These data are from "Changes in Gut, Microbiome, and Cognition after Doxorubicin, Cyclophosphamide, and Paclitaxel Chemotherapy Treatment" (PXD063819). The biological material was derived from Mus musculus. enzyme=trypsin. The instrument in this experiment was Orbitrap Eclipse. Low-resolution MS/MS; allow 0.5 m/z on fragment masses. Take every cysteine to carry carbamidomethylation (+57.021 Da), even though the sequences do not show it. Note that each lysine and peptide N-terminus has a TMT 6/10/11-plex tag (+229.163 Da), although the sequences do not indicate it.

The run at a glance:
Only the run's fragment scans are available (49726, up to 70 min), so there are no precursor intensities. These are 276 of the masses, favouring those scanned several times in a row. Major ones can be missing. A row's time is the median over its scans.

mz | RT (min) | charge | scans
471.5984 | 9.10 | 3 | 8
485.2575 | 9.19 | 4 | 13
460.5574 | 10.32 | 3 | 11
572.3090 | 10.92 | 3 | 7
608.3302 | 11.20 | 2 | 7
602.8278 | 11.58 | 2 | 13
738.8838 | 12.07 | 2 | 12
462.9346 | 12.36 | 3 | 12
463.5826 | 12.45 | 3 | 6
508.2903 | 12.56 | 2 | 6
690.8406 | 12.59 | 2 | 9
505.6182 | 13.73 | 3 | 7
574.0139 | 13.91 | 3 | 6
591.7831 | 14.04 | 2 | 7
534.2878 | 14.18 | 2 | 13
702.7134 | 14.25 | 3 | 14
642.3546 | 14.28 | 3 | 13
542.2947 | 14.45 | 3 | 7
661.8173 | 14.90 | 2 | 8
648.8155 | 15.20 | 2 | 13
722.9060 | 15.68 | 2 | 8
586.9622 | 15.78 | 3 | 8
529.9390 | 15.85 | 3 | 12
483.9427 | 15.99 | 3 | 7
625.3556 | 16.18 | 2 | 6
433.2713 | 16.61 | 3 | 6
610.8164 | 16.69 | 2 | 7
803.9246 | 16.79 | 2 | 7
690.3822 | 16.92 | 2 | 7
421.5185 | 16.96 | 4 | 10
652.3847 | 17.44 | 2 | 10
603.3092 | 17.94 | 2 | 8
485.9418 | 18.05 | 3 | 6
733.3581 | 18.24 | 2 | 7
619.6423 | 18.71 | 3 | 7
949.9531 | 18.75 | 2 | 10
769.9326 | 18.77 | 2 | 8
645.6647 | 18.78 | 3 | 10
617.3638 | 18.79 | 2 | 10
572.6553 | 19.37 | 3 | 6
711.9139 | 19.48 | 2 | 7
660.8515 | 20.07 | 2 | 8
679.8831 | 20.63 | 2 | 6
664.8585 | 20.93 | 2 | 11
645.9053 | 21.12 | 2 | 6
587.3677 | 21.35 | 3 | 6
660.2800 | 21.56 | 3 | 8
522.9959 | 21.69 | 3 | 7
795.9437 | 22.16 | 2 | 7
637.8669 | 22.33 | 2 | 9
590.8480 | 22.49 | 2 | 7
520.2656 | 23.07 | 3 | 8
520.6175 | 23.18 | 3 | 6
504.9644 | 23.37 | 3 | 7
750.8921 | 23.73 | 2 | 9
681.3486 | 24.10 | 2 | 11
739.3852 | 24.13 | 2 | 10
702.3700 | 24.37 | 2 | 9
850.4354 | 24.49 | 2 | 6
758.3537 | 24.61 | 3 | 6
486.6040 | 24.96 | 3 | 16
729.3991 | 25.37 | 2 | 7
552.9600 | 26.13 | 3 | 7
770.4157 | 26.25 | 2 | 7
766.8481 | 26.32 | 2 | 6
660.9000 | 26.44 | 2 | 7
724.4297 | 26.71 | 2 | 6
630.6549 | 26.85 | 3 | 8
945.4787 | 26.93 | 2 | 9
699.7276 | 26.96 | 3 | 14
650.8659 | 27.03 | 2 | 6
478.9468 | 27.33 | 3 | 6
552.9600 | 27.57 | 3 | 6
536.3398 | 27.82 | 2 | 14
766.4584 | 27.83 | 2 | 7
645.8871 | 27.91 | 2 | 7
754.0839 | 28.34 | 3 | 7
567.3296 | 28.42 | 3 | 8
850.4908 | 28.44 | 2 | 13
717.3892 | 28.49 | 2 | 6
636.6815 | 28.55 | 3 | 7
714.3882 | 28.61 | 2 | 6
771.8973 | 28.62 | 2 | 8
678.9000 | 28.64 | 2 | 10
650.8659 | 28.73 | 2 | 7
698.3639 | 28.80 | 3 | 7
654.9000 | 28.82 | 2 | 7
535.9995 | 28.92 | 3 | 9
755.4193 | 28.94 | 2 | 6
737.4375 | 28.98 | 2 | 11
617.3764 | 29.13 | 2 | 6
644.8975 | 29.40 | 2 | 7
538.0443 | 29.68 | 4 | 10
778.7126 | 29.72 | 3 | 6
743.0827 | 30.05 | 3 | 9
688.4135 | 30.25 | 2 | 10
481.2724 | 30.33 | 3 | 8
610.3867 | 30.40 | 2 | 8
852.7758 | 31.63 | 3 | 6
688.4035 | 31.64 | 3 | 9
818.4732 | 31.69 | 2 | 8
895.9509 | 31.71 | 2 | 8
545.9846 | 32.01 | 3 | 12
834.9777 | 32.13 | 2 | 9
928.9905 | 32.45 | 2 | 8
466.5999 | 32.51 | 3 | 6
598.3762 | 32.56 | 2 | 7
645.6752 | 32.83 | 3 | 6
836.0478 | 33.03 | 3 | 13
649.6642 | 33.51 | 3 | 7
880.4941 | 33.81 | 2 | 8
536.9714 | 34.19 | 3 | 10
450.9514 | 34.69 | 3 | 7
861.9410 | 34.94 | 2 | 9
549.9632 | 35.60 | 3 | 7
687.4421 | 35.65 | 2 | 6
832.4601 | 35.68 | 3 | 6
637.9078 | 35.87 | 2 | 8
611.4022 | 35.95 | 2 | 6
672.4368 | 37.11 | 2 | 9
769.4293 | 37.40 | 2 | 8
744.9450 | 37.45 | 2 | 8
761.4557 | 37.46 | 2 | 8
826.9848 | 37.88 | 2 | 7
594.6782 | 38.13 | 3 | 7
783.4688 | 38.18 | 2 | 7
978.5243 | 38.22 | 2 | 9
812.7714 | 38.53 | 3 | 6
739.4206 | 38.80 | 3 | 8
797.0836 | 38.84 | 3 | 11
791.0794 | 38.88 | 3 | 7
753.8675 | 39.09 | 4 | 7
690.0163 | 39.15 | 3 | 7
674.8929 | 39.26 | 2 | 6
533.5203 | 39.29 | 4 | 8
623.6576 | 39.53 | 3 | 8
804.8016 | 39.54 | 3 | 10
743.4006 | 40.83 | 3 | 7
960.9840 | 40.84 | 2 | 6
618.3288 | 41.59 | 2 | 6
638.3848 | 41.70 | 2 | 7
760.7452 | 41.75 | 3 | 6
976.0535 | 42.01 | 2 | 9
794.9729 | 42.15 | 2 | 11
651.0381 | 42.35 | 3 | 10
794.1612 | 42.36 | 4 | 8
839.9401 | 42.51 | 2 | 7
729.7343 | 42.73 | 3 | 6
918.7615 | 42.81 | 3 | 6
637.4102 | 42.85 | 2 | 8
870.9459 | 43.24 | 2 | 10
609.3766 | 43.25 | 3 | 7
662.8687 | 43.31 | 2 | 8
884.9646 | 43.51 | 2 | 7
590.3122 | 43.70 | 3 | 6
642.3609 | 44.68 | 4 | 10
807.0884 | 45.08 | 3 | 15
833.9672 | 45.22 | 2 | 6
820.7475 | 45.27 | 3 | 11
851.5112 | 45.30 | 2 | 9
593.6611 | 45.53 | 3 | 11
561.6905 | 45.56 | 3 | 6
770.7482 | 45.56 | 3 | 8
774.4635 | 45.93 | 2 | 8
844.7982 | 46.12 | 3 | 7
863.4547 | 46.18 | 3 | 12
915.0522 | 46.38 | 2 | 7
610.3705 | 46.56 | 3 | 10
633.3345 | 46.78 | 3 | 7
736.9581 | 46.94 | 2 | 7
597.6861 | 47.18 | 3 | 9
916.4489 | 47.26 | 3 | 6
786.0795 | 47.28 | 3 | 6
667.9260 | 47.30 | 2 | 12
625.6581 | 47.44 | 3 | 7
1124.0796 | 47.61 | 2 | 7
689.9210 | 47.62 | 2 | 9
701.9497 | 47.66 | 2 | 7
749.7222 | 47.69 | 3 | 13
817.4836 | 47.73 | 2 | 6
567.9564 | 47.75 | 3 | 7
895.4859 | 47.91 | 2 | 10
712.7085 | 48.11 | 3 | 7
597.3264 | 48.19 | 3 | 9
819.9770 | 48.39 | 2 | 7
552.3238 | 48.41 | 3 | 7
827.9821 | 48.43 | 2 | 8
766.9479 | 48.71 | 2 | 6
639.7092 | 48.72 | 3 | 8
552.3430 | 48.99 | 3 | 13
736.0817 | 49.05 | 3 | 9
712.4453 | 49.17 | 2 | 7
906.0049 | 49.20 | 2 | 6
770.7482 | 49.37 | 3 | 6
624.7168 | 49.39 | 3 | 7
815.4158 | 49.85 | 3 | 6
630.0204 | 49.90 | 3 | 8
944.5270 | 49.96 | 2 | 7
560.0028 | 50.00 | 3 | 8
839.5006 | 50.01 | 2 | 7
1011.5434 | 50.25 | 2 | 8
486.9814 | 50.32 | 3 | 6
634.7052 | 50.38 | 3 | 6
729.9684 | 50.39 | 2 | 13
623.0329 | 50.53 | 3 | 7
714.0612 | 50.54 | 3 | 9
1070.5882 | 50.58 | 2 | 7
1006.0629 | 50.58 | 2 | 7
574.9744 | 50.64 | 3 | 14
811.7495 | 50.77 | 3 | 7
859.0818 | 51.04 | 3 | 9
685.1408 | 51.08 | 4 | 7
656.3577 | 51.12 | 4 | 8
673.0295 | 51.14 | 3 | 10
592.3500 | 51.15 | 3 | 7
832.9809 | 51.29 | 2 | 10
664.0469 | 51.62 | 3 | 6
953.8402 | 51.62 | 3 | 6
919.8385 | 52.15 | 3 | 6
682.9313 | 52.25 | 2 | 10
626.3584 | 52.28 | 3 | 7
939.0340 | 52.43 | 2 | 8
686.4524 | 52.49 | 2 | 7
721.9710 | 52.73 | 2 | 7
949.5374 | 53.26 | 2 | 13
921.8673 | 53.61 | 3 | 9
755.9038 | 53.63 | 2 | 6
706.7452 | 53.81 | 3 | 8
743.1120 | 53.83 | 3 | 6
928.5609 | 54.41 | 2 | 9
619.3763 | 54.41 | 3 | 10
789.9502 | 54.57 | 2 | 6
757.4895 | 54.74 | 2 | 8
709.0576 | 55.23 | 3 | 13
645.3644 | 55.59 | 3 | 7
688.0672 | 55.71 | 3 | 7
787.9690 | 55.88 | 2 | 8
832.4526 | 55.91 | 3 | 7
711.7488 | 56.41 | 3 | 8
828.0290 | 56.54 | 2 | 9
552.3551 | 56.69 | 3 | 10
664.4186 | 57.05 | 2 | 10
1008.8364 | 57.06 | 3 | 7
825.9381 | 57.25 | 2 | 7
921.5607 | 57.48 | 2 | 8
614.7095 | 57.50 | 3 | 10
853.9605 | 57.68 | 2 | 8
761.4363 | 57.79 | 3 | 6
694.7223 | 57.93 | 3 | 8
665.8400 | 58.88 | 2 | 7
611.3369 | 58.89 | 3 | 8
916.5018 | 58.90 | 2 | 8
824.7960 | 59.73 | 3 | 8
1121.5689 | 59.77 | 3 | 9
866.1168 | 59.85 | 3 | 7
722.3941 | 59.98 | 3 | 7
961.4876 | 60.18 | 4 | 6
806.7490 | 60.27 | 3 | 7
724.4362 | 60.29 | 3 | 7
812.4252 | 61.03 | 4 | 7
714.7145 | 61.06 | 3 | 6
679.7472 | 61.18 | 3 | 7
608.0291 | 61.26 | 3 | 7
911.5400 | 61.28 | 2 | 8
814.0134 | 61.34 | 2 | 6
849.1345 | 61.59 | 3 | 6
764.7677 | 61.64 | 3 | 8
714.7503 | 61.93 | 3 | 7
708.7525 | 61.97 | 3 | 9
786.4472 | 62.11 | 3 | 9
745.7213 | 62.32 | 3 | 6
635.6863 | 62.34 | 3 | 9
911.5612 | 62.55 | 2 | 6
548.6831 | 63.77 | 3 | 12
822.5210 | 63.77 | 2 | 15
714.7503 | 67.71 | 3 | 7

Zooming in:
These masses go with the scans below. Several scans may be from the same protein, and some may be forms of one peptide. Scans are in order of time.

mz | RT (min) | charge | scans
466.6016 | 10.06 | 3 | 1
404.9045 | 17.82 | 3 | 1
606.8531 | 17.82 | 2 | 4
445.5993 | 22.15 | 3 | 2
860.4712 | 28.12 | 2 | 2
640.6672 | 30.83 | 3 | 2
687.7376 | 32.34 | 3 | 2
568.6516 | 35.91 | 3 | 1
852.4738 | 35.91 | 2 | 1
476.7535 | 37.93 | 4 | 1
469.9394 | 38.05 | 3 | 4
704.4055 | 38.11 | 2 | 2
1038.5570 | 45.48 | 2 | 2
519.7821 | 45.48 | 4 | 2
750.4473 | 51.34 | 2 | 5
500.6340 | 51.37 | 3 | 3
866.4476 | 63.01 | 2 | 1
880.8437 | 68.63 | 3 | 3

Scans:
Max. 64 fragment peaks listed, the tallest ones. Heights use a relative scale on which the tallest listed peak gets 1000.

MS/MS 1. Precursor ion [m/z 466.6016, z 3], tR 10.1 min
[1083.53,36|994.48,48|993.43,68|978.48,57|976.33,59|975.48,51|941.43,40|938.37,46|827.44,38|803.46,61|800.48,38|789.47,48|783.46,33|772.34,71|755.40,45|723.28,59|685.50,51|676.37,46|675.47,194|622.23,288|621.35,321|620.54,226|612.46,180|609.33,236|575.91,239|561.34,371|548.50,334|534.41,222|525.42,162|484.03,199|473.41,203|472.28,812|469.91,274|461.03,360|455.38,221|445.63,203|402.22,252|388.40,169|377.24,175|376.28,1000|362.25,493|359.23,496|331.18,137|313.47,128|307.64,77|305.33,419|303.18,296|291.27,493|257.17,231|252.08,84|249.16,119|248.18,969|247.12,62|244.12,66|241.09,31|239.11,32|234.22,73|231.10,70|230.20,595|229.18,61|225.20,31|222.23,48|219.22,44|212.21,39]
Peak annotations: 305.33 [b3++] | 331.18 [a1] | 359.23 [b1] | 362.25 [b4++] | 376.28 [y1] | 377.24 [y1 iso1] | 472.28 [b2] | 473.41 [b2 iso1] | 561.34 [y3] | 609.33 [b3] | 675.47 [y4] | 676.37 [y4 iso1] | 723.28 [b4] | 789.47 [y5]
Possible sequences:
1) ELHNNGQK 99%
Source protein: Sucrase-isomaltase, intestinal (Mgam, A0A571BF69)

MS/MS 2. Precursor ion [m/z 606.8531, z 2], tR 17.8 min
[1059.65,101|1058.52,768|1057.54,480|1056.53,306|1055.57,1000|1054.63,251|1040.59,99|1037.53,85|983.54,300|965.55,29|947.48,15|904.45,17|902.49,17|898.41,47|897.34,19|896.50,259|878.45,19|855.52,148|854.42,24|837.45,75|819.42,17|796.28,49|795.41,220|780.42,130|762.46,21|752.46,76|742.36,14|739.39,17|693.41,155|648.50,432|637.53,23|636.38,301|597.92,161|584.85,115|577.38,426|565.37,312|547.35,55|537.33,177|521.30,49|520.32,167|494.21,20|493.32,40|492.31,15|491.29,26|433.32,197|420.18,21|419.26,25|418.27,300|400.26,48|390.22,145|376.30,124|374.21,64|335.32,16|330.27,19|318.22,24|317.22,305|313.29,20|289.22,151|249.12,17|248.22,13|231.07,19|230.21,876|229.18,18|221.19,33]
Peak annotations: 289.22 [a1] | 317.22 [b1] | 376.30 [y1] | 390.22 [a2] | 400.26 [b2-H2O] | 418.27 [b2] | 419.26 [b2 iso1] | 433.32 [y2] | 520.32 [y3] | 521.30 [y3 iso1] | 537.33 [a3] | 547.35 [b3-H2O] | 565.37 [b3] | 577.38 [y4] | 597.92 [p-H2O++] | 636.38 [b4] | 637.53 [b4 iso1] | 648.50 [y5] | 693.41 [b5] | 752.46 [a6] | 762.46 [b6-H2O] | 780.42 [b6] | 795.41 [y6] | 796.28 [y6 iso1] | 819.42 [b7-H2O] | 837.45 [b7] | 896.50 [y7] | 897.34 [y7 iso1]
Possible sequences:
1) STFAGSGK 99%
Source protein: Sucrase-isomaltase, intestinal (Mgam, A0A571BF69)

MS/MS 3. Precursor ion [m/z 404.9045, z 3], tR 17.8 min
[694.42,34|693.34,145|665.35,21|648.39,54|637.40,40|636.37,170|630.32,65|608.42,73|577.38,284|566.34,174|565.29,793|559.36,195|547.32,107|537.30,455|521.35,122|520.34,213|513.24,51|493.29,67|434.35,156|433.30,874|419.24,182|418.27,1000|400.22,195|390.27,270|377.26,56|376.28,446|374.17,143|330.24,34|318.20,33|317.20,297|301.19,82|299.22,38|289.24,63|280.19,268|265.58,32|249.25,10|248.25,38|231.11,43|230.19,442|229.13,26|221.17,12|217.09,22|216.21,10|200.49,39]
The same neutral mass as scan 2, in a different charge state and at about the same time. The peaks in common include that scan's b3, b4, b5, y1, y2, y3, y4 and y5.
Peak annotations: 280.19 [y4-H2O++] | 317.20 [b1] | 376.28 [y1] | 377.26 [y1 iso1] | 390.27 [a2] | 400.22 [b2-H2O] | 418.27 [b2] | 433.30 [y2] | 434.35 [y2 iso1] | 520.34 [y3] | 537.30 [a3] | 547.32 [b3-H2O] | 559.36 [y4-H2O] | 565.29 [b3] | 566.34 [b3 iso1] | 577.38 [y4] | 636.37 [b4] | 637.40 [b4 iso1] | 648.39 [y5] | 693.34 [b5] | 694.42 [b5 iso1]
Possible sequences:
1) STFAGSGK 99%
Source protein: Sucrase-isomaltase, intestinal (Mgam, A0A571BF69)

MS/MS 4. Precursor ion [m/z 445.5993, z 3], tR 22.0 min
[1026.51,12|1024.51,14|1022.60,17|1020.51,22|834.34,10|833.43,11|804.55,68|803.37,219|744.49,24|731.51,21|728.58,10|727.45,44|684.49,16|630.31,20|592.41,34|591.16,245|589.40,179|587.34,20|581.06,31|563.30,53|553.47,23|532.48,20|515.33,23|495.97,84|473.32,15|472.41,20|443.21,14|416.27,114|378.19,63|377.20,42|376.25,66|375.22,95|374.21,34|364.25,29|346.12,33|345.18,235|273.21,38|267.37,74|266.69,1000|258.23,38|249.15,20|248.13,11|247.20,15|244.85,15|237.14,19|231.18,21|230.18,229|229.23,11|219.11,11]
Peak annotations: 266.69 [y2++] | 345.18 [b1] | 416.27 [a2] | 495.97 [y6++] | 515.33 [y2-NH3] | 532.48 [y2] | 563.30 [a3] | 581.06 [b6++] | 591.16 [b3] | 727.45 [y4-NH3] | 728.58 [y4-NH3 iso1] | 744.49 [y4] | 803.37 [b5] | 804.55 [b5 iso1]
Possible sequences:
1) DVFPDKR 95%
Source protein: Sucrase-isomaltase, intestinal (Mgam, A0A571BF69)

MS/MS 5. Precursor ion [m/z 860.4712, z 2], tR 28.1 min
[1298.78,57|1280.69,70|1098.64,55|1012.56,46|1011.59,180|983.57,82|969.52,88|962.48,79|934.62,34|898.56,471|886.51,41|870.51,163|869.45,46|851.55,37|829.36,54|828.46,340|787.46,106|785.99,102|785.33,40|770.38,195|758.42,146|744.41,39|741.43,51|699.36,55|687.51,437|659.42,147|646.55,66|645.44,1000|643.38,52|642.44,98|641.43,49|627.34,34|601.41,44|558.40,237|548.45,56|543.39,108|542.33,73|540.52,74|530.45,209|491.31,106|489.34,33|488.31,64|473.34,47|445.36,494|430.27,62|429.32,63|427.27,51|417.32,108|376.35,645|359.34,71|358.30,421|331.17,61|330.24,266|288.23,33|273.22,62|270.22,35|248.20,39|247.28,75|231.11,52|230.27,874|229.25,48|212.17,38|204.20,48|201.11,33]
Peak annotations: 330.24 [a1] | 358.30 [b1] | 376.35 [y1] | 417.32 [a2] | 427.27 [b2-H2O] | 445.36 [b2] | 473.34 [y2-H2O] | 491.31 [y2] | 530.45 [a3] | 540.52 [b3-H2O] | 548.45 [y3] | 558.40 [b3] | 627.34 [y4-H2O] | 645.44 [y4] | 646.55 [y4 iso1] | 659.42 [a4] | 687.51 [b4] | 741.43 [y5-NH3] | 758.42 [y5] | 851.55 [p-H2O++] | 869.45 [y6-NH3] | 886.51 [y6] | 934.62 [a6] | 962.48 [b6]
Possible sequences:
1) QSIEM[+15.9949]QLPGDK 99%
Source protein: Sucrase-isomaltase, intestinal (Mgam, A0A571BF69)

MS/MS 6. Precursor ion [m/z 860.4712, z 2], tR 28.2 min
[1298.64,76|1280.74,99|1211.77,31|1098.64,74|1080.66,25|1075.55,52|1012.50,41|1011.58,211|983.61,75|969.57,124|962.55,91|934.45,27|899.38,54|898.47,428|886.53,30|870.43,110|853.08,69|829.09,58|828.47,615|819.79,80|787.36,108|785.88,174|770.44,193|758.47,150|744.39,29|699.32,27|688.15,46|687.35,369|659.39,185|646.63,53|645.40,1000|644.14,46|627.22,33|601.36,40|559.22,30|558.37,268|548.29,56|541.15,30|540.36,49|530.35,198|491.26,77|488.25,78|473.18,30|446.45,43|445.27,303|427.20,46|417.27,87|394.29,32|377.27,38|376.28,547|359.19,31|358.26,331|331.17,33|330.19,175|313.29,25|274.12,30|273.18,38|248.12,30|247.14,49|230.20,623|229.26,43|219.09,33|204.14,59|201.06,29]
The same precursor as scan 5 and at about the same time. Shared peaks include that scan's b4, b6, y1, y2, y3, y4, y5 and y6.
Peak annotations: 330.19 [a1] | 358.26 [b1] | 376.28 [y1] | 377.27 [y1 iso1] | 417.27 [a2] | 427.20 [b2-H2O] | 445.27 [b2] | 446.45 [b2 iso1] | 491.26 [y2] | 530.35 [a3 or y3-H2O] | 540.36 [b3-H2O] | 548.29 [y3] | 558.37 [b3] | 559.22 [b3 iso1] | 645.40 [y4] | 659.39 [a4] | 687.35 [b4] | 758.47 [y5] | 886.53 [y6] | 934.45 [a6] | 962.55 [b6] | 1075.55 [b7] | 1211.77 [b9-H2O]
Possible sequences:
1) QSIEM[+15.9949]QLPGDK 99%
Source protein: Sucrase-isomaltase, intestinal (Mgam, A0A571BF69)

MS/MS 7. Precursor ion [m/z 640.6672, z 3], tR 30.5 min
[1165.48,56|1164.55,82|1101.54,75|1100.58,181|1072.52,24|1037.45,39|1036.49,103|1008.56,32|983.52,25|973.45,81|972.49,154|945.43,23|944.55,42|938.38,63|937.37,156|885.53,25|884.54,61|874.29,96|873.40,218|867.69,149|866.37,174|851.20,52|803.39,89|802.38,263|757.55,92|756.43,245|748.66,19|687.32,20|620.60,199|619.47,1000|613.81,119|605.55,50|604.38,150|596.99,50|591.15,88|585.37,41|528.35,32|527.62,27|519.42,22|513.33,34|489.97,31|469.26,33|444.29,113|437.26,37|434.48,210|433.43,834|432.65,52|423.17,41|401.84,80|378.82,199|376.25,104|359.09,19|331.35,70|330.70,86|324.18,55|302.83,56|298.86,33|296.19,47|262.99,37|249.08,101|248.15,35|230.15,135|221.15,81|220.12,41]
Peak annotations: 331.35 [b1] | 376.25 [y1] | 378.82 [y4++] | 433.43 [y2] | 434.48 [y2 iso1] | 444.29 [b2] | 469.26 [b6++] | 585.37 [y8++] | 604.38 [b3] | 605.55 [b3 iso1] | 619.47 [y3] | 620.60 [y3 iso1] | 756.43 [y4] | 757.55 [y4 iso1] | 866.37 [b5] | 884.54 [y5] | 885.53 [y5 iso1] | 937.37 [b6] | 938.38 [b6 iso1] | 983.52 [y6] | 1036.49 [b7] | 1037.45 [b7 iso1] | 1164.55 [b8] | 1165.48 [b8 iso1]
Possible sequences:
1) TLCM[+15.9949]DAVQHWGK 99%
Source protein: Sucrase-isomaltase, intestinal (Mgam, A0A571BF69)

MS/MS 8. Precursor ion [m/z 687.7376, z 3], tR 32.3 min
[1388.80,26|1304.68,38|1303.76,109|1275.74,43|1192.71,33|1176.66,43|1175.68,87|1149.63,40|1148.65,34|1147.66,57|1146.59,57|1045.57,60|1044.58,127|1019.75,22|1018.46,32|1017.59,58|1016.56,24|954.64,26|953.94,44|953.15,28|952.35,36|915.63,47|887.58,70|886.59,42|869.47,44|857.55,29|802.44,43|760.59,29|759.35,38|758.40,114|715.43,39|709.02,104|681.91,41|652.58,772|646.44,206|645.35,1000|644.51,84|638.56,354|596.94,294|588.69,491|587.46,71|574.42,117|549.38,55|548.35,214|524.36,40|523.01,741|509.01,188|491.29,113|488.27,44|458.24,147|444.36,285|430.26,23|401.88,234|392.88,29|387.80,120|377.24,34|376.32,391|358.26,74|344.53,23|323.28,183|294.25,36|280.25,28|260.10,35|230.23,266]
Against scan 5, this peptide measures about 341.26 Da heavier. Shared peaks include scan 5's y1, y2, y3, y4, y5 and y6. Moved by the same mass: that scan's b6 to 1303.76 (b7 here).
Peak annotations: 294.25 [b1++] | 323.28 [y4++] | 376.32 [y1] | 377.24 [y1 iso1] | 401.88 [b3++] | 458.24 [b4++] | 491.29 [y2] | 509.01 [y7++] | 523.01 [b5++] | 548.35 [y3] | 549.38 [y3 iso1] | 587.46 [b1] | 588.69 [b6++] | 645.35 [y4] | 646.44 [y4 iso1] | 652.58 [b7++] | 709.02 [b8++] | 715.43 [b2] | 758.40 [y5] | 759.35 [y5 iso1] | 802.44 [b3] | 869.47 [y6-NH3] | 886.59 [y6] | 887.58 [a4] | 915.63 [b4] | 1017.59 [y7] | 1018.46 [y7 iso1] | 1044.58 [b5] | 1045.57 [b5 iso1] | 1146.59 [y8] | 1175.68 [b6] | 1176.66 [b6 iso1] | 1303.76 [b7] | 1304.68 [b7 iso1]
Possible sequences:
1) KQSIEMQLPGDK 99%
Source protein: Sucrase-isomaltase, intestinal (Mgam, A0A571BF69)

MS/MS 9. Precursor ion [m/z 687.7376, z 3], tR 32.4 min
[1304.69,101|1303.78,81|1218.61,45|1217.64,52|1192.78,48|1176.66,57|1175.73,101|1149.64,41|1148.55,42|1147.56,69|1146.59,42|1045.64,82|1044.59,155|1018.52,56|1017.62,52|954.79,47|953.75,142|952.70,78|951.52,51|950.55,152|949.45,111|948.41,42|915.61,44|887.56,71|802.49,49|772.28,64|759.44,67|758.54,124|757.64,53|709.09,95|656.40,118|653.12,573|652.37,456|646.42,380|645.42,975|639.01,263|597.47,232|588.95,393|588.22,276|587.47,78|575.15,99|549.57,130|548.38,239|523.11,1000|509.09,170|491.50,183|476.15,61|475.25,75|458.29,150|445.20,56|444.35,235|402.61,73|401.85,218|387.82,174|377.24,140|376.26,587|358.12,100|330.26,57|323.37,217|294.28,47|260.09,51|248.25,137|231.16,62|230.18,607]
The same precursor as scan 8 and at about the same time. The peaks in common include that scan's y2, y3, y4, y4++, y5, y7, y7++ and y8.
Peak annotations: 294.28 [b1++] | 323.37 [y4++] | 358.12 [b2++ or y1-H2O] | 376.26 [y1] | 377.24 [y1 iso1] | 401.85 [b3++] | 458.29 [b4++] | 491.50 [y2] | 509.09 [y7++] | 523.11 [b5++] | 548.38 [y3] | 587.47 [b1] | 588.22 [b6++] | 645.42 [y4] | 646.42 [y4 iso1] | 652.37 [b7++] | 709.09 [b8++] | 757.64 [b9++] | 758.54 [y5] | 759.44 [y5 iso1] | 802.49 [b3] | 915.61 [b4] | 1017.62 [y7] | 1044.59 [b5] | 1045.64 [b5 iso1] | 1146.59 [y8] | 1175.73 [b6] | 1176.66 [b6 iso1] | 1303.78 [b7]
Possible sequences:
1) KQSIEMQLPGDK 99%
Source protein: Sucrase-isomaltase, intestinal (Mgam, A0A571BF69)

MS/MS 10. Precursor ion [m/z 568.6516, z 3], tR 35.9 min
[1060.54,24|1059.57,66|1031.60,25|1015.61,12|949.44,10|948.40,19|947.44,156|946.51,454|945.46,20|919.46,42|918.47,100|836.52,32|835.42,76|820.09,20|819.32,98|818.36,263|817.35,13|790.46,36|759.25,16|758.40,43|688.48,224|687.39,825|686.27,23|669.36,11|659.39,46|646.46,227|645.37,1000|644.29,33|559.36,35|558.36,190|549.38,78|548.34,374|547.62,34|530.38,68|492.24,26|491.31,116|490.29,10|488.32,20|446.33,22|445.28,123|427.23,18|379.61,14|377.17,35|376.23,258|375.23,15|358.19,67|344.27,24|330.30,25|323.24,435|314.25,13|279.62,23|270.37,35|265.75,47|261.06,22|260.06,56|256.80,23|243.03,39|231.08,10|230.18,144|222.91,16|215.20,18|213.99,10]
Compared with scan 5, the neutral mass is about 15.99 Da lighter. Recurring here: scan 5's b2, b3, b4, y1, y2, y3, y4 and y5. Moved by the same mass: that scan's b6 to 946.51.
Peak annotations: 323.24 [y4++] | 330.30 [a1] | 358.19 [b1] | 376.23 [y1] | 377.17 [y1 iso1] | 445.28 [b2] | 446.33 [b2 iso1] | 491.31 [y2] | 492.24 [y2 iso1] | 548.34 [y3] | 549.38 [y3 iso1] | 558.36 [b3] | 559.36 [b3 iso1] | 645.37 [y4] | 646.46 [y4 iso1] | 659.39 [a4] | 687.39 [b4] | 688.48 [b4 iso1] | 758.40 [y5] | 759.25 [y5 iso1] | 818.36 [b5] | 819.32 [b5 iso1] | 918.47 [a6] | 946.51 [b6] | 947.44 [b6 iso1] | 1059.57 [b7] | 1060.54 [b7 iso1]
Possible sequences:
1) QSIEMQLPGDK 99%
Source protein: Sucrase-isomaltase, intestinal (Mgam, A0A571BF69)

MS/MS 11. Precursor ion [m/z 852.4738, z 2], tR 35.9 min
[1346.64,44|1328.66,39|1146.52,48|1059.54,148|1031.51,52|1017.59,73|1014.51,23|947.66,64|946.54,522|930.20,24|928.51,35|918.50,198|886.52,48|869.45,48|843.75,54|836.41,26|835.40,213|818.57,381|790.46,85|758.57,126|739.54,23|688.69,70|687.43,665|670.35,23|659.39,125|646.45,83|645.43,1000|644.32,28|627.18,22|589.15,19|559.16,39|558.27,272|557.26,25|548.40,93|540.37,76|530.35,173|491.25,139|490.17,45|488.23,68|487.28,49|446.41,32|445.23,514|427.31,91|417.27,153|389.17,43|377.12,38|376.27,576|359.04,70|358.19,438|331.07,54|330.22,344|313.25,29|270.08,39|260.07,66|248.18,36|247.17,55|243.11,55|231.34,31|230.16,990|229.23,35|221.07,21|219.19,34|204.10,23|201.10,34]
The same neutral mass as scan 10, at another charge and at about the same time. The peaks in common include scan 10's b5, b6, b7, y1, y2, y3, y4 and y5.
Peak annotations: 330.22 [a1] | 358.19 [b1] | 359.04 [b1 iso1] | 376.27 [y1] | 377.12 [y1 iso1] | 417.27 [a2] | 427.31 [b2-H2O] | 445.23 [b2] | 446.41 [b2 iso1] | 491.25 [y2] | 530.35 [a3 or y3-H2O] | 540.37 [b3-H2O] | 548.40 [y3] | 558.27 [b3] | 559.16 [b3 iso1] | 645.43 [y4] | 646.45 [y4 iso1] | 659.39 [a4] | 670.35 [b4-NH3] | 687.43 [b4] | 758.57 [y5] | 790.46 [a5] | 818.57 [b5] | 869.45 [y6-NH3] | 886.52 [y6] | 918.50 [a6] | 928.51 [b6-H2O] | 946.54 [b6] | 947.66 [b6 iso1] | 1017.59 [y7] | 1059.54 [b7] | 1146.52 [y8] | 1346.64 [y10]
Possible sequences:
1) QSIEMQLPGDK 99%
Source protein: Sucrase-isomaltase, intestinal (Mgam, A0A571BF69)

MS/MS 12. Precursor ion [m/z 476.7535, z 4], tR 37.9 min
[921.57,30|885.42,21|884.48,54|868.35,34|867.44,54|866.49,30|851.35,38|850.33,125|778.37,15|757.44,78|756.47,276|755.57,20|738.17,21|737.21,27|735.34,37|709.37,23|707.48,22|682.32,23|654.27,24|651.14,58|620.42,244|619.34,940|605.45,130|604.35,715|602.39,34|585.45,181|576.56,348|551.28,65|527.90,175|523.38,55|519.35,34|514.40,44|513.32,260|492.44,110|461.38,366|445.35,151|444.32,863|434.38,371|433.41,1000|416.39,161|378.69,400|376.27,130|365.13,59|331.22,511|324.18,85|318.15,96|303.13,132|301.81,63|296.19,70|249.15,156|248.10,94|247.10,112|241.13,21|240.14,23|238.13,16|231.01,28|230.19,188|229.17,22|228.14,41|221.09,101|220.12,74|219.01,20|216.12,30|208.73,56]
Against scan 7, this peptide measures about 15.99 Da lighter. Shared peaks include that scan's b3, y1, y2, y3, y4, y4++, y5 and y8++. Shifted by that mass, divided by the ion's charge: scan 7's b5 to 850.33, b6 to 921.57, b6++ to 461.38.
Peak annotations: 331.22 [b1] | 376.27 [y1] | 378.69 [y4++] | 433.41 [y2] | 434.38 [y2 iso1] | 444.32 [b2] | 445.35 [b2 iso1] | 461.38 [b6++] | 492.44 [y6++] | 527.90 [y7++] | 585.45 [y8++] | 602.39 [y3-NH3] | 604.35 [b3] | 605.45 [b3 iso1] | 619.34 [y3] | 620.42 [y3 iso1] | 735.34 [b4] | 756.47 [y4] | 757.44 [y4 iso1] | 850.33 [b5] | 851.35 [b5 iso1] | 866.49 [y5-H2O] | 867.44 [y5-NH3] | 868.35 [y5-NH3 iso1] | 884.48 [y5] | 885.42 [y5 iso1] | 921.57 [b6]
Possible sequences:
1) TLCMDAVQHWGK 99%
Source protein: Sucrase-isomaltase, intestinal (Mgam, A0A571BF69)

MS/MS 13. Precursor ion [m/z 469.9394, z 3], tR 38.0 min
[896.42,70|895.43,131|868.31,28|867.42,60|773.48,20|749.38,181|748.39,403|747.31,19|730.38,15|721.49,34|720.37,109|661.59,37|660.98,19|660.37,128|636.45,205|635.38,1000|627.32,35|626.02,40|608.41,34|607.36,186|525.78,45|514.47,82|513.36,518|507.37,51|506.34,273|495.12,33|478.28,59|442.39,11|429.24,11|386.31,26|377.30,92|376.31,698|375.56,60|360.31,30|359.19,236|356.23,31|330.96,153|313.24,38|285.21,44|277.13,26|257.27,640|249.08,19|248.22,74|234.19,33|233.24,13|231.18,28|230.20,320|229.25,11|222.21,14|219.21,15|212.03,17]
Peak annotations: 257.27 [y2++] | 330.96 [y3++] | 359.19 [b1] | 360.31 [b1 iso1] | 376.31 [y1] | 377.30 [y1 iso1] | 478.28 [a2] | 506.34 [b2] | 507.37 [b2 iso1] | 513.36 [y2] | 514.47 [y2 iso1] | 525.78 [y6++] | 607.36 [a3] | 635.38 [b3] | 636.45 [b3 iso1] | 660.37 [y3] | 748.39 [b4] | 749.38 [b4 iso1] | 773.48 [y4] | 895.43 [b5] | 896.42 [b5 iso1]
Possible sequences:
1) EFELFHK 99%
Source protein: Sucrase-isomaltase, intestinal (Mgam, A0A571BF69)

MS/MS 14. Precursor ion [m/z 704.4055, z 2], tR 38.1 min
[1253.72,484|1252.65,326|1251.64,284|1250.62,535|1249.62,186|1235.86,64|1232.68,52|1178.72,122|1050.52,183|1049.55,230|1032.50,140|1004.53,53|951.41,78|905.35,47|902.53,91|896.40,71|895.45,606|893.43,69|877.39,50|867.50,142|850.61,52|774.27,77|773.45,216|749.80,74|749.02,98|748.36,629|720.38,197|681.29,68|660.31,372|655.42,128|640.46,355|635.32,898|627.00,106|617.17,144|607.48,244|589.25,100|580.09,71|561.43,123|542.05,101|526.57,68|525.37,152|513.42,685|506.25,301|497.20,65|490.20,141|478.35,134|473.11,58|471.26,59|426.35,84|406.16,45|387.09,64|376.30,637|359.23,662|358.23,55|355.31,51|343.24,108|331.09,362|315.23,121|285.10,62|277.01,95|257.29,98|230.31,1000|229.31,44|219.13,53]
The same neutral mass as scan 13, at another charge and at about the same time. Shared peaks include that scan's b3, b4, b5, y1, y2, y3, y4 and y6++.
Peak annotations: 331.09 [a1] | 358.23 [y1-H2O] | 359.23 [b1] | 376.30 [y1] | 478.35 [a2] | 506.25 [b2] | 513.42 [y2] | 525.37 [y6++] | 617.17 [b3-H2O] | 635.32 [b3] | 660.31 [y3] | 720.38 [a4] | 748.36 [b4] | 773.45 [y4] | 774.27 [y4 iso1] | 867.50 [a5] | 877.39 [b5-H2O] | 895.45 [b5] | 896.40 [b5 iso1] | 902.53 [y5] | 1004.53 [a6] | 1032.50 [b6] | 1049.55 [y6] | 1050.52 [y6 iso1]
Possible sequences:
1) EFELFHK 99%
Source protein: Sucrase-isomaltase, intestinal (Mgam, A0A571BF69)

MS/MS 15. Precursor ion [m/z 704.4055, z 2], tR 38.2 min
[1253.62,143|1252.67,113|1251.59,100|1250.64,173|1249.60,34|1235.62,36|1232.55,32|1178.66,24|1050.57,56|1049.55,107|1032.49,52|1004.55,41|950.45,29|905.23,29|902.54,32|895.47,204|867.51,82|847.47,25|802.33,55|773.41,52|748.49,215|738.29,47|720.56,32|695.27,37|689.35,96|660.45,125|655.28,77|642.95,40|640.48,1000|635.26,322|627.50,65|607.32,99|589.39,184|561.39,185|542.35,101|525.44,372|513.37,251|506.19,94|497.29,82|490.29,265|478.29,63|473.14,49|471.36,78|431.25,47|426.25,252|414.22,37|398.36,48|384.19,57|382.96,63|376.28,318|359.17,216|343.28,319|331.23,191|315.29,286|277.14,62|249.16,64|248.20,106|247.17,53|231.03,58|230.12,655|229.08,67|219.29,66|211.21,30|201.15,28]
The same precursor as scan 14 and at about the same time. The peaks in common include that scan's b6, y1, y2, y3, y4, y5, y6 and y6++.
Peak annotations: 331.23 [a1] | 359.17 [b1] | 376.28 [y1] | 478.29 [a2] | 506.19 [b2] | 513.37 [y2] | 525.44 [y6++] | 607.32 [a3] | 635.26 [b3] | 660.45 [y3] | 748.49 [b4] | 773.41 [y4] | 867.51 [a5] | 895.47 [b5] | 902.54 [y5] | 1004.55 [a6] | 1032.49 [b6] | 1049.55 [y6] | 1050.57 [y6 iso1]
Possible sequences:
1) EFELFHK 99%
Source protein: Sucrase-isomaltase, intestinal (Mgam, A0A571BF69)

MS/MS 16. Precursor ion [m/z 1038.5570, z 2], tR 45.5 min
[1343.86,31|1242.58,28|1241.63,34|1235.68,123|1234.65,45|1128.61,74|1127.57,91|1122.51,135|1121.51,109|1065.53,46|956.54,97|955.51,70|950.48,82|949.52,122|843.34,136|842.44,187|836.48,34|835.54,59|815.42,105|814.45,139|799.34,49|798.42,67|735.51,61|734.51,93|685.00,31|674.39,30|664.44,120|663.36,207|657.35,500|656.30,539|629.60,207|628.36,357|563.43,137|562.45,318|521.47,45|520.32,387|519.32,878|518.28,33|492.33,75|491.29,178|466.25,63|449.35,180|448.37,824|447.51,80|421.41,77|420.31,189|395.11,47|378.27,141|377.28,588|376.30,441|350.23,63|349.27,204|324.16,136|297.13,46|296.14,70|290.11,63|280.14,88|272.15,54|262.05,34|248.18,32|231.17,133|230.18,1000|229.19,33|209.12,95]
Peak annotations: 349.27 [a1] | 376.30 [y1] | 377.28 [b1] | 378.27 [b1 iso1] | 420.31 [a2] | 448.37 [b2] | 449.35 [b2 iso1] | 491.29 [a3] | 519.32 [b3] | 520.32 [b3 iso1] | 562.45 [y2] | 563.43 [y2 iso1] | 628.36 [a4] | 656.30 [b4] | 663.36 [y3] | 734.51 [y4] | 814.45 [a5] | 835.54 [y5] | 836.48 [y5 iso1] | 842.44 [b5] | 949.52 [y6] | 950.48 [y6 iso1] | 955.51 [b6] | 1121.51 [y8] | 1127.57 [b8] | 1128.61 [b8 iso1] | 1234.65 [y9] | 1241.63 [b9] | 1242.58 [b9 iso1]
Possible sequences:
1) FAAHWLGDNTATWK 99%
Source protein: Sucrase-isomaltase, intestinal (Mgam, A0A571BF69)

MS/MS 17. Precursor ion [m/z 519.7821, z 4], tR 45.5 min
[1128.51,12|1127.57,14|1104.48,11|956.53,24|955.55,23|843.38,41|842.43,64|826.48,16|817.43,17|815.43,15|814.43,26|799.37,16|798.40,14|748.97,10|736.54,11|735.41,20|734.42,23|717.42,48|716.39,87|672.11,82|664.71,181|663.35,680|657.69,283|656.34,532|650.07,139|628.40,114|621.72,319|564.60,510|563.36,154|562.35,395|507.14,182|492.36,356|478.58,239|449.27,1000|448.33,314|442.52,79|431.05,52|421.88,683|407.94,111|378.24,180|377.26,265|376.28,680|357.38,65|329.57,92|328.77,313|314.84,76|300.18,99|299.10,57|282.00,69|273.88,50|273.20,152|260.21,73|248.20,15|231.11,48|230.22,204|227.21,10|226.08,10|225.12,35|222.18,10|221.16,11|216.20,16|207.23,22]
Same neutral mass as scan 16, at another charge and at about the same time. Recurring here: scan 16's b4, b5, b6, b8, y1, y2, y3 and y4.
Peak annotations: 260.21 [b3++] | 328.77 [b4++] | 376.28 [y1] | 421.88 [b5++] | 448.33 [b2] | 478.58 [b6++] | 507.14 [b7++] | 562.35 [y2] | 563.36 [y2 iso1] | 564.60 [b8++] | 621.72 [b9++] | 628.40 [a4] | 656.34 [b4] | 663.35 [y3] | 672.11 [b10++] | 716.39 [y4-H2O] | 734.42 [y4] | 814.43 [a5] | 842.43 [b5] | 843.38 [b5 iso1] | 955.55 [b6] | 1127.57 [b8] | 1128.51 [b8 iso1]
Possible sequences:
1) FAAHWLGDNTATWK 99%
Source protein: Sucrase-isomaltase, intestinal (Mgam, A0A571BF69)

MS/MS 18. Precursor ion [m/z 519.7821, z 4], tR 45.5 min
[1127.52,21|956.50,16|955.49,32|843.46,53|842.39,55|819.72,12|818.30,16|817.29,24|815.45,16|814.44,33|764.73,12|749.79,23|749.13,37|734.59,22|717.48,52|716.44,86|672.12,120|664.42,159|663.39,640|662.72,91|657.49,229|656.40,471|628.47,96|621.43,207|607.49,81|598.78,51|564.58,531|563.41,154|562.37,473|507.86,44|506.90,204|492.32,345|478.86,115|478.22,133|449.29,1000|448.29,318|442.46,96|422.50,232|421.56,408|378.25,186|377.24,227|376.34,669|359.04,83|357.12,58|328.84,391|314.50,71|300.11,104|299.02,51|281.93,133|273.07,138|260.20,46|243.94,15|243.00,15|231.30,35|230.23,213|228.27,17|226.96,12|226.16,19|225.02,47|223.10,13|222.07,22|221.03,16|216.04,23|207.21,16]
Same precursor as scan 17 and at about the same time. Shared peaks include that scan's b8, b8++, b9++, b10++, y1, y2, y3 and y4.
Peak annotations: 260.20 [b3++] | 281.93 [y2++] | 328.84 [b4++] | 376.34 [y1] | 421.56 [b5++] | 448.29 [b2] | 478.22 [b6++] | 506.90 [b7++] | 562.37 [y2] | 563.41 [y2 iso1] | 564.58 [b8++] | 621.43 [b9++] | 628.47 [a4] | 656.40 [b4] | 657.49 [b4 iso1] | 663.39 [y3] | 664.42 [y3 iso1] | 672.12 [b10++] | 716.44 [y4-H2O] | 734.59 [y4] | 814.44 [a5] | 955.49 [b6] | 956.50 [b6 iso1] | 1127.52 [b8]
Possible sequences:
1) FAAHWLGDNTATWK 99%
Source protein: Sucrase-isomaltase, intestinal (Mgam, A0A571BF69)

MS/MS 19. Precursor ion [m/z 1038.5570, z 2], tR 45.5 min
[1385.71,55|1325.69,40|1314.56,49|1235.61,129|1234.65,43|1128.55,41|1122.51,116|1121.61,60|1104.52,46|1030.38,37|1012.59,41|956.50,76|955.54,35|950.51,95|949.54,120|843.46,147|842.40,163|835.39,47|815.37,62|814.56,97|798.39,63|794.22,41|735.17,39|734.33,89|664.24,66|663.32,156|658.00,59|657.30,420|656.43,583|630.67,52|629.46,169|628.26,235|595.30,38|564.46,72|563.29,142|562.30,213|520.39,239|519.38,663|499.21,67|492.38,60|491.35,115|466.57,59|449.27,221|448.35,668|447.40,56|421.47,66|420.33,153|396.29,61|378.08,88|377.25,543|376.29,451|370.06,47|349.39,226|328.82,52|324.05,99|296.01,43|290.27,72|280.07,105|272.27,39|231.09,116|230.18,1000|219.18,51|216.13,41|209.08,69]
Same precursor as scan 16 and at about the same time. Recurring here: scan 16's y1, y2, y3, y4, y5, y6, y8 and y9.
Peak annotations: 349.39 [a1] | 376.29 [y1] | 377.25 [b1] | 378.08 [b1 iso1] | 420.33 [a2] | 448.35 [b2] | 449.27 [b2 iso1] | 491.35 [a3] | 519.38 [b3] | 520.39 [b3 iso1] | 562.30 [y2] | 628.26 [a4] | 656.43 [b4] | 663.32 [y3] | 664.24 [y3 iso1] | 734.33 [y4] | 735.17 [y4 iso1] | 814.56 [a5] | 835.39 [y5] | 842.40 [b5] | 949.54 [y6] | 955.54 [b6] | 1012.59 [b7] | 1104.52 [y8-NH3] | 1121.61 [y8] | 1234.65 [y9] | 1325.69 [b10-NH3] | 1385.71 [a11]
Possible sequences:
1) FAAHWLGDNTATWK 99%
Source protein: Sucrase-isomaltase, intestinal (Mgam, A0A571BF69)

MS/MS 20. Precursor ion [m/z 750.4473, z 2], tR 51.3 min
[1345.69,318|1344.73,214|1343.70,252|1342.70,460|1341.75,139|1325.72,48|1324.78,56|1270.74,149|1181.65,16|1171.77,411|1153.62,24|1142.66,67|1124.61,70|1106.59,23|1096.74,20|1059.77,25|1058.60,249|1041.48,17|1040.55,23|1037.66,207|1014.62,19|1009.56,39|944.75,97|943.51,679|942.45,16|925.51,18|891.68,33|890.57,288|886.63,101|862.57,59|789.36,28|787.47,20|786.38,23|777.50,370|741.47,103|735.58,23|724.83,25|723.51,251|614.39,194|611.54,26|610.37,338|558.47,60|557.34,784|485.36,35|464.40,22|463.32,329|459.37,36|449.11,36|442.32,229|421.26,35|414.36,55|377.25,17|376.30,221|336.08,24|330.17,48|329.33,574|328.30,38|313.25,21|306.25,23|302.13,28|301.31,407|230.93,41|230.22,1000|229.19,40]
Peak annotations: 301.31 [a1] | 329.33 [b1] | 376.30 [y1] | 377.25 [y1 iso1] | 414.36 [a2] | 442.32 [b2] | 463.32 [y2] | 464.40 [y2 iso1] | 557.34 [b3] | 558.47 [b3 iso1] | 610.37 [y3] | 611.54 [y3 iso1] | 614.39 [b4] | 723.51 [y4] | 741.47 [p-H2O++] | 777.50 [b5] | 862.57 [a6] | 886.63 [y5] | 890.57 [b6] | 891.68 [b6 iso1] | 925.51 [y6-H2O] | 943.51 [y6] | 1009.56 [a7] | 1037.66 [b7] | 1040.55 [y7-H2O] | 1058.60 [y7] | 1059.77 [y7 iso1] | 1106.59 [b8-H2O] | 1124.61 [b8] | 1153.62 [y8-H2O] | 1171.77 [y8]
Possible sequences:
1) VLDGYLFSK 99%
Source protein: Sucrase-isomaltase, intestinal (Mgam, A0A571BF69)

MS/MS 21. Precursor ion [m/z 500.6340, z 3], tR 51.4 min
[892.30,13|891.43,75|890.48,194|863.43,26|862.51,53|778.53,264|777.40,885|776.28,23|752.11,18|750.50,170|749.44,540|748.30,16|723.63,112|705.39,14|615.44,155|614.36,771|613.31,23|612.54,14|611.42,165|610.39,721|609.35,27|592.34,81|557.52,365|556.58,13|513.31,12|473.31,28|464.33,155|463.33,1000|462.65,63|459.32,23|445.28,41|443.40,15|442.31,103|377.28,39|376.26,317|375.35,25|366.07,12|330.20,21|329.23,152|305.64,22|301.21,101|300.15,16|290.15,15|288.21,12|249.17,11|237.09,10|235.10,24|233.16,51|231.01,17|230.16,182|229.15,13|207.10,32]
The same neutral mass as scan 20, in a different charge state and at about the same time. Recurring here: that scan's b3, b4, b5, b6, y1, y2, y3 and y4.
Peak annotations: 301.21 [a1] | 305.64 [y3++] | 329.23 [b1] | 376.26 [y1] | 377.28 [y1 iso1] | 442.31 [b2] | 443.40 [b2 iso1] | 445.28 [y2-H2O] | 463.33 [y2] | 464.33 [y2 iso1] | 557.52 [b3] | 592.34 [y3-H2O] | 610.39 [y3] | 611.42 [y3 iso1] | 614.36 [b4] | 615.44 [b4 iso1] | 723.63 [y4] | 777.40 [b5] | 778.53 [b5 iso1] | 890.48 [b6] | 891.43 [b6 iso1]
Possible sequences:
1) VLDGYLFSK 99%
Source protein: Sucrase-isomaltase, intestinal (Mgam, A0A571BF69)

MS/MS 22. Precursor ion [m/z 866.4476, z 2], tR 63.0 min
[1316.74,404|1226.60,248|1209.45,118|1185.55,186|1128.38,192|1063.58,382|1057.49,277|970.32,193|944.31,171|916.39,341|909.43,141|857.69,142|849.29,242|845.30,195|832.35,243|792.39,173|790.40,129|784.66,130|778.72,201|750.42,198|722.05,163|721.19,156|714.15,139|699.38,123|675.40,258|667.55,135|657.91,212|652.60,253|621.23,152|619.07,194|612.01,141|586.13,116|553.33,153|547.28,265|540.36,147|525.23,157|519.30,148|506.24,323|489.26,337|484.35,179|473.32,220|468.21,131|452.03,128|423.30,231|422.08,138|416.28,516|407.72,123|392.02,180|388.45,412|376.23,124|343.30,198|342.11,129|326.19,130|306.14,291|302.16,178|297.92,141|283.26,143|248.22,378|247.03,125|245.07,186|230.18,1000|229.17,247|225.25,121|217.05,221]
Peak annotations: 416.28 [b1] | 489.26 [y4-NH3] | 506.24 [y4] | 519.30 [a2] | 547.28 [b2] | 675.40 [b3] | 845.30 [b5] | 857.69 [p-H2O++] | 916.39 [b6] | 944.31 [y8] | 1057.49 [y9] | 1063.58 [b7] | 1185.55 [y10] | 1226.60 [b8] | 1316.74 [y11]
Possible sequences:
1) WMQLGAFYPFSR 99%
Source protein: Sucrase-isomaltase, intestinal (Mgam, A0A571BF69)

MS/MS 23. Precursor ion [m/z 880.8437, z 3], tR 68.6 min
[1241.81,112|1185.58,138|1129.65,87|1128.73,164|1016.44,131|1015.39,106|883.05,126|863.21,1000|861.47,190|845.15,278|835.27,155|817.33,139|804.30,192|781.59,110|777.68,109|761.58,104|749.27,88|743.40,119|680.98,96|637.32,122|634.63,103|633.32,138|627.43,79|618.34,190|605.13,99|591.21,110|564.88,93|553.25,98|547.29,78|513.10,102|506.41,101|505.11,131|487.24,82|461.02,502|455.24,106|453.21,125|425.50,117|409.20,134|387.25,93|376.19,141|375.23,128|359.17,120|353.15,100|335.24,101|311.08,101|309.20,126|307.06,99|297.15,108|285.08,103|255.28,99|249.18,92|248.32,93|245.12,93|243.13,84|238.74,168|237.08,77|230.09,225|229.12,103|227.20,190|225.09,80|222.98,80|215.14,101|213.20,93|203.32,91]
Peak annotations: 359.17 [y1-NH3] | 376.19 [y1] | 487.24 [b2-H2O or y2-H2O] | 505.11 [y2 or b2] | 618.34 [b3] | 633.32 [y4] | 743.40 [y5-H2O] | 804.30 [b4] | 861.47 [b5] | 883.05 [b14++] | 1015.39 [b7] | 1128.73 [b8] | 1129.65 [b8 iso1] | 1185.58 [y9] | 1241.81 [b9]
Possible sequences:
1) QFLWGPGLLITPVLDQGAEK 99%
Source protein: Sucrase-isomaltase, intestinal (Mgam, A0A571BF69)

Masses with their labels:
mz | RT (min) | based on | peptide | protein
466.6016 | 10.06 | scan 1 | ELHNNGQK | Mgam
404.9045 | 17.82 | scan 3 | STFAGSGK | Mgam
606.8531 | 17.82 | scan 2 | STFAGSGK | Mgam
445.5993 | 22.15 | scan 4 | DVFPDKR | Mgam
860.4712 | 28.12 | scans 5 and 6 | QSIEM[+15.9949]QLPGDK | Mgam
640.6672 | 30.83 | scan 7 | TLCM[+15.9949]DAVQHWGK | Mgam
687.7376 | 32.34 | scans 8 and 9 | KQSIEMQLPGDK | Mgam
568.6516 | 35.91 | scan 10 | QSIEMQLPGDK | Mgam
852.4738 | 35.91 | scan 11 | QSIEMQLPGDK | Mgam
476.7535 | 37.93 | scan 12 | TLCMDAVQHWGK | Mgam
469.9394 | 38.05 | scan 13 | EFELFHK | Mgam
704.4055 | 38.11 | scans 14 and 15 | EFELFHK | Mgam
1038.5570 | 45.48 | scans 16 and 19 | FAAHWLGDNTATWK | Mgam
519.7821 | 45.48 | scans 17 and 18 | FAAHWLGDNTATWK | Mgam
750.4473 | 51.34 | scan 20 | VLDGYLFSK | Mgam
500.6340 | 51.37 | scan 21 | VLDGYLFSK | Mgam
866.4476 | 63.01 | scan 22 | WMQLGAFYPFSR | Mgam
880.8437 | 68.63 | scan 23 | QFLWGPGLLITPVLDQGAEK | Mgam

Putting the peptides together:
- Scans 1, 2, 3, 4, 5, 6, 7, 8, 9, 10, 11, 12, 13, 14, 15, 16, 17, 18, 19, 20, 21, 22 and 23: 11 peptides of Sucrase-isomaltase, intestinal (Mgam, A0A571BF69). These scans cover residues 413-420, 487-493, 532-552, 574-580, 587-608, 647-658, 731-750 and 773-784 of its 3616 residues.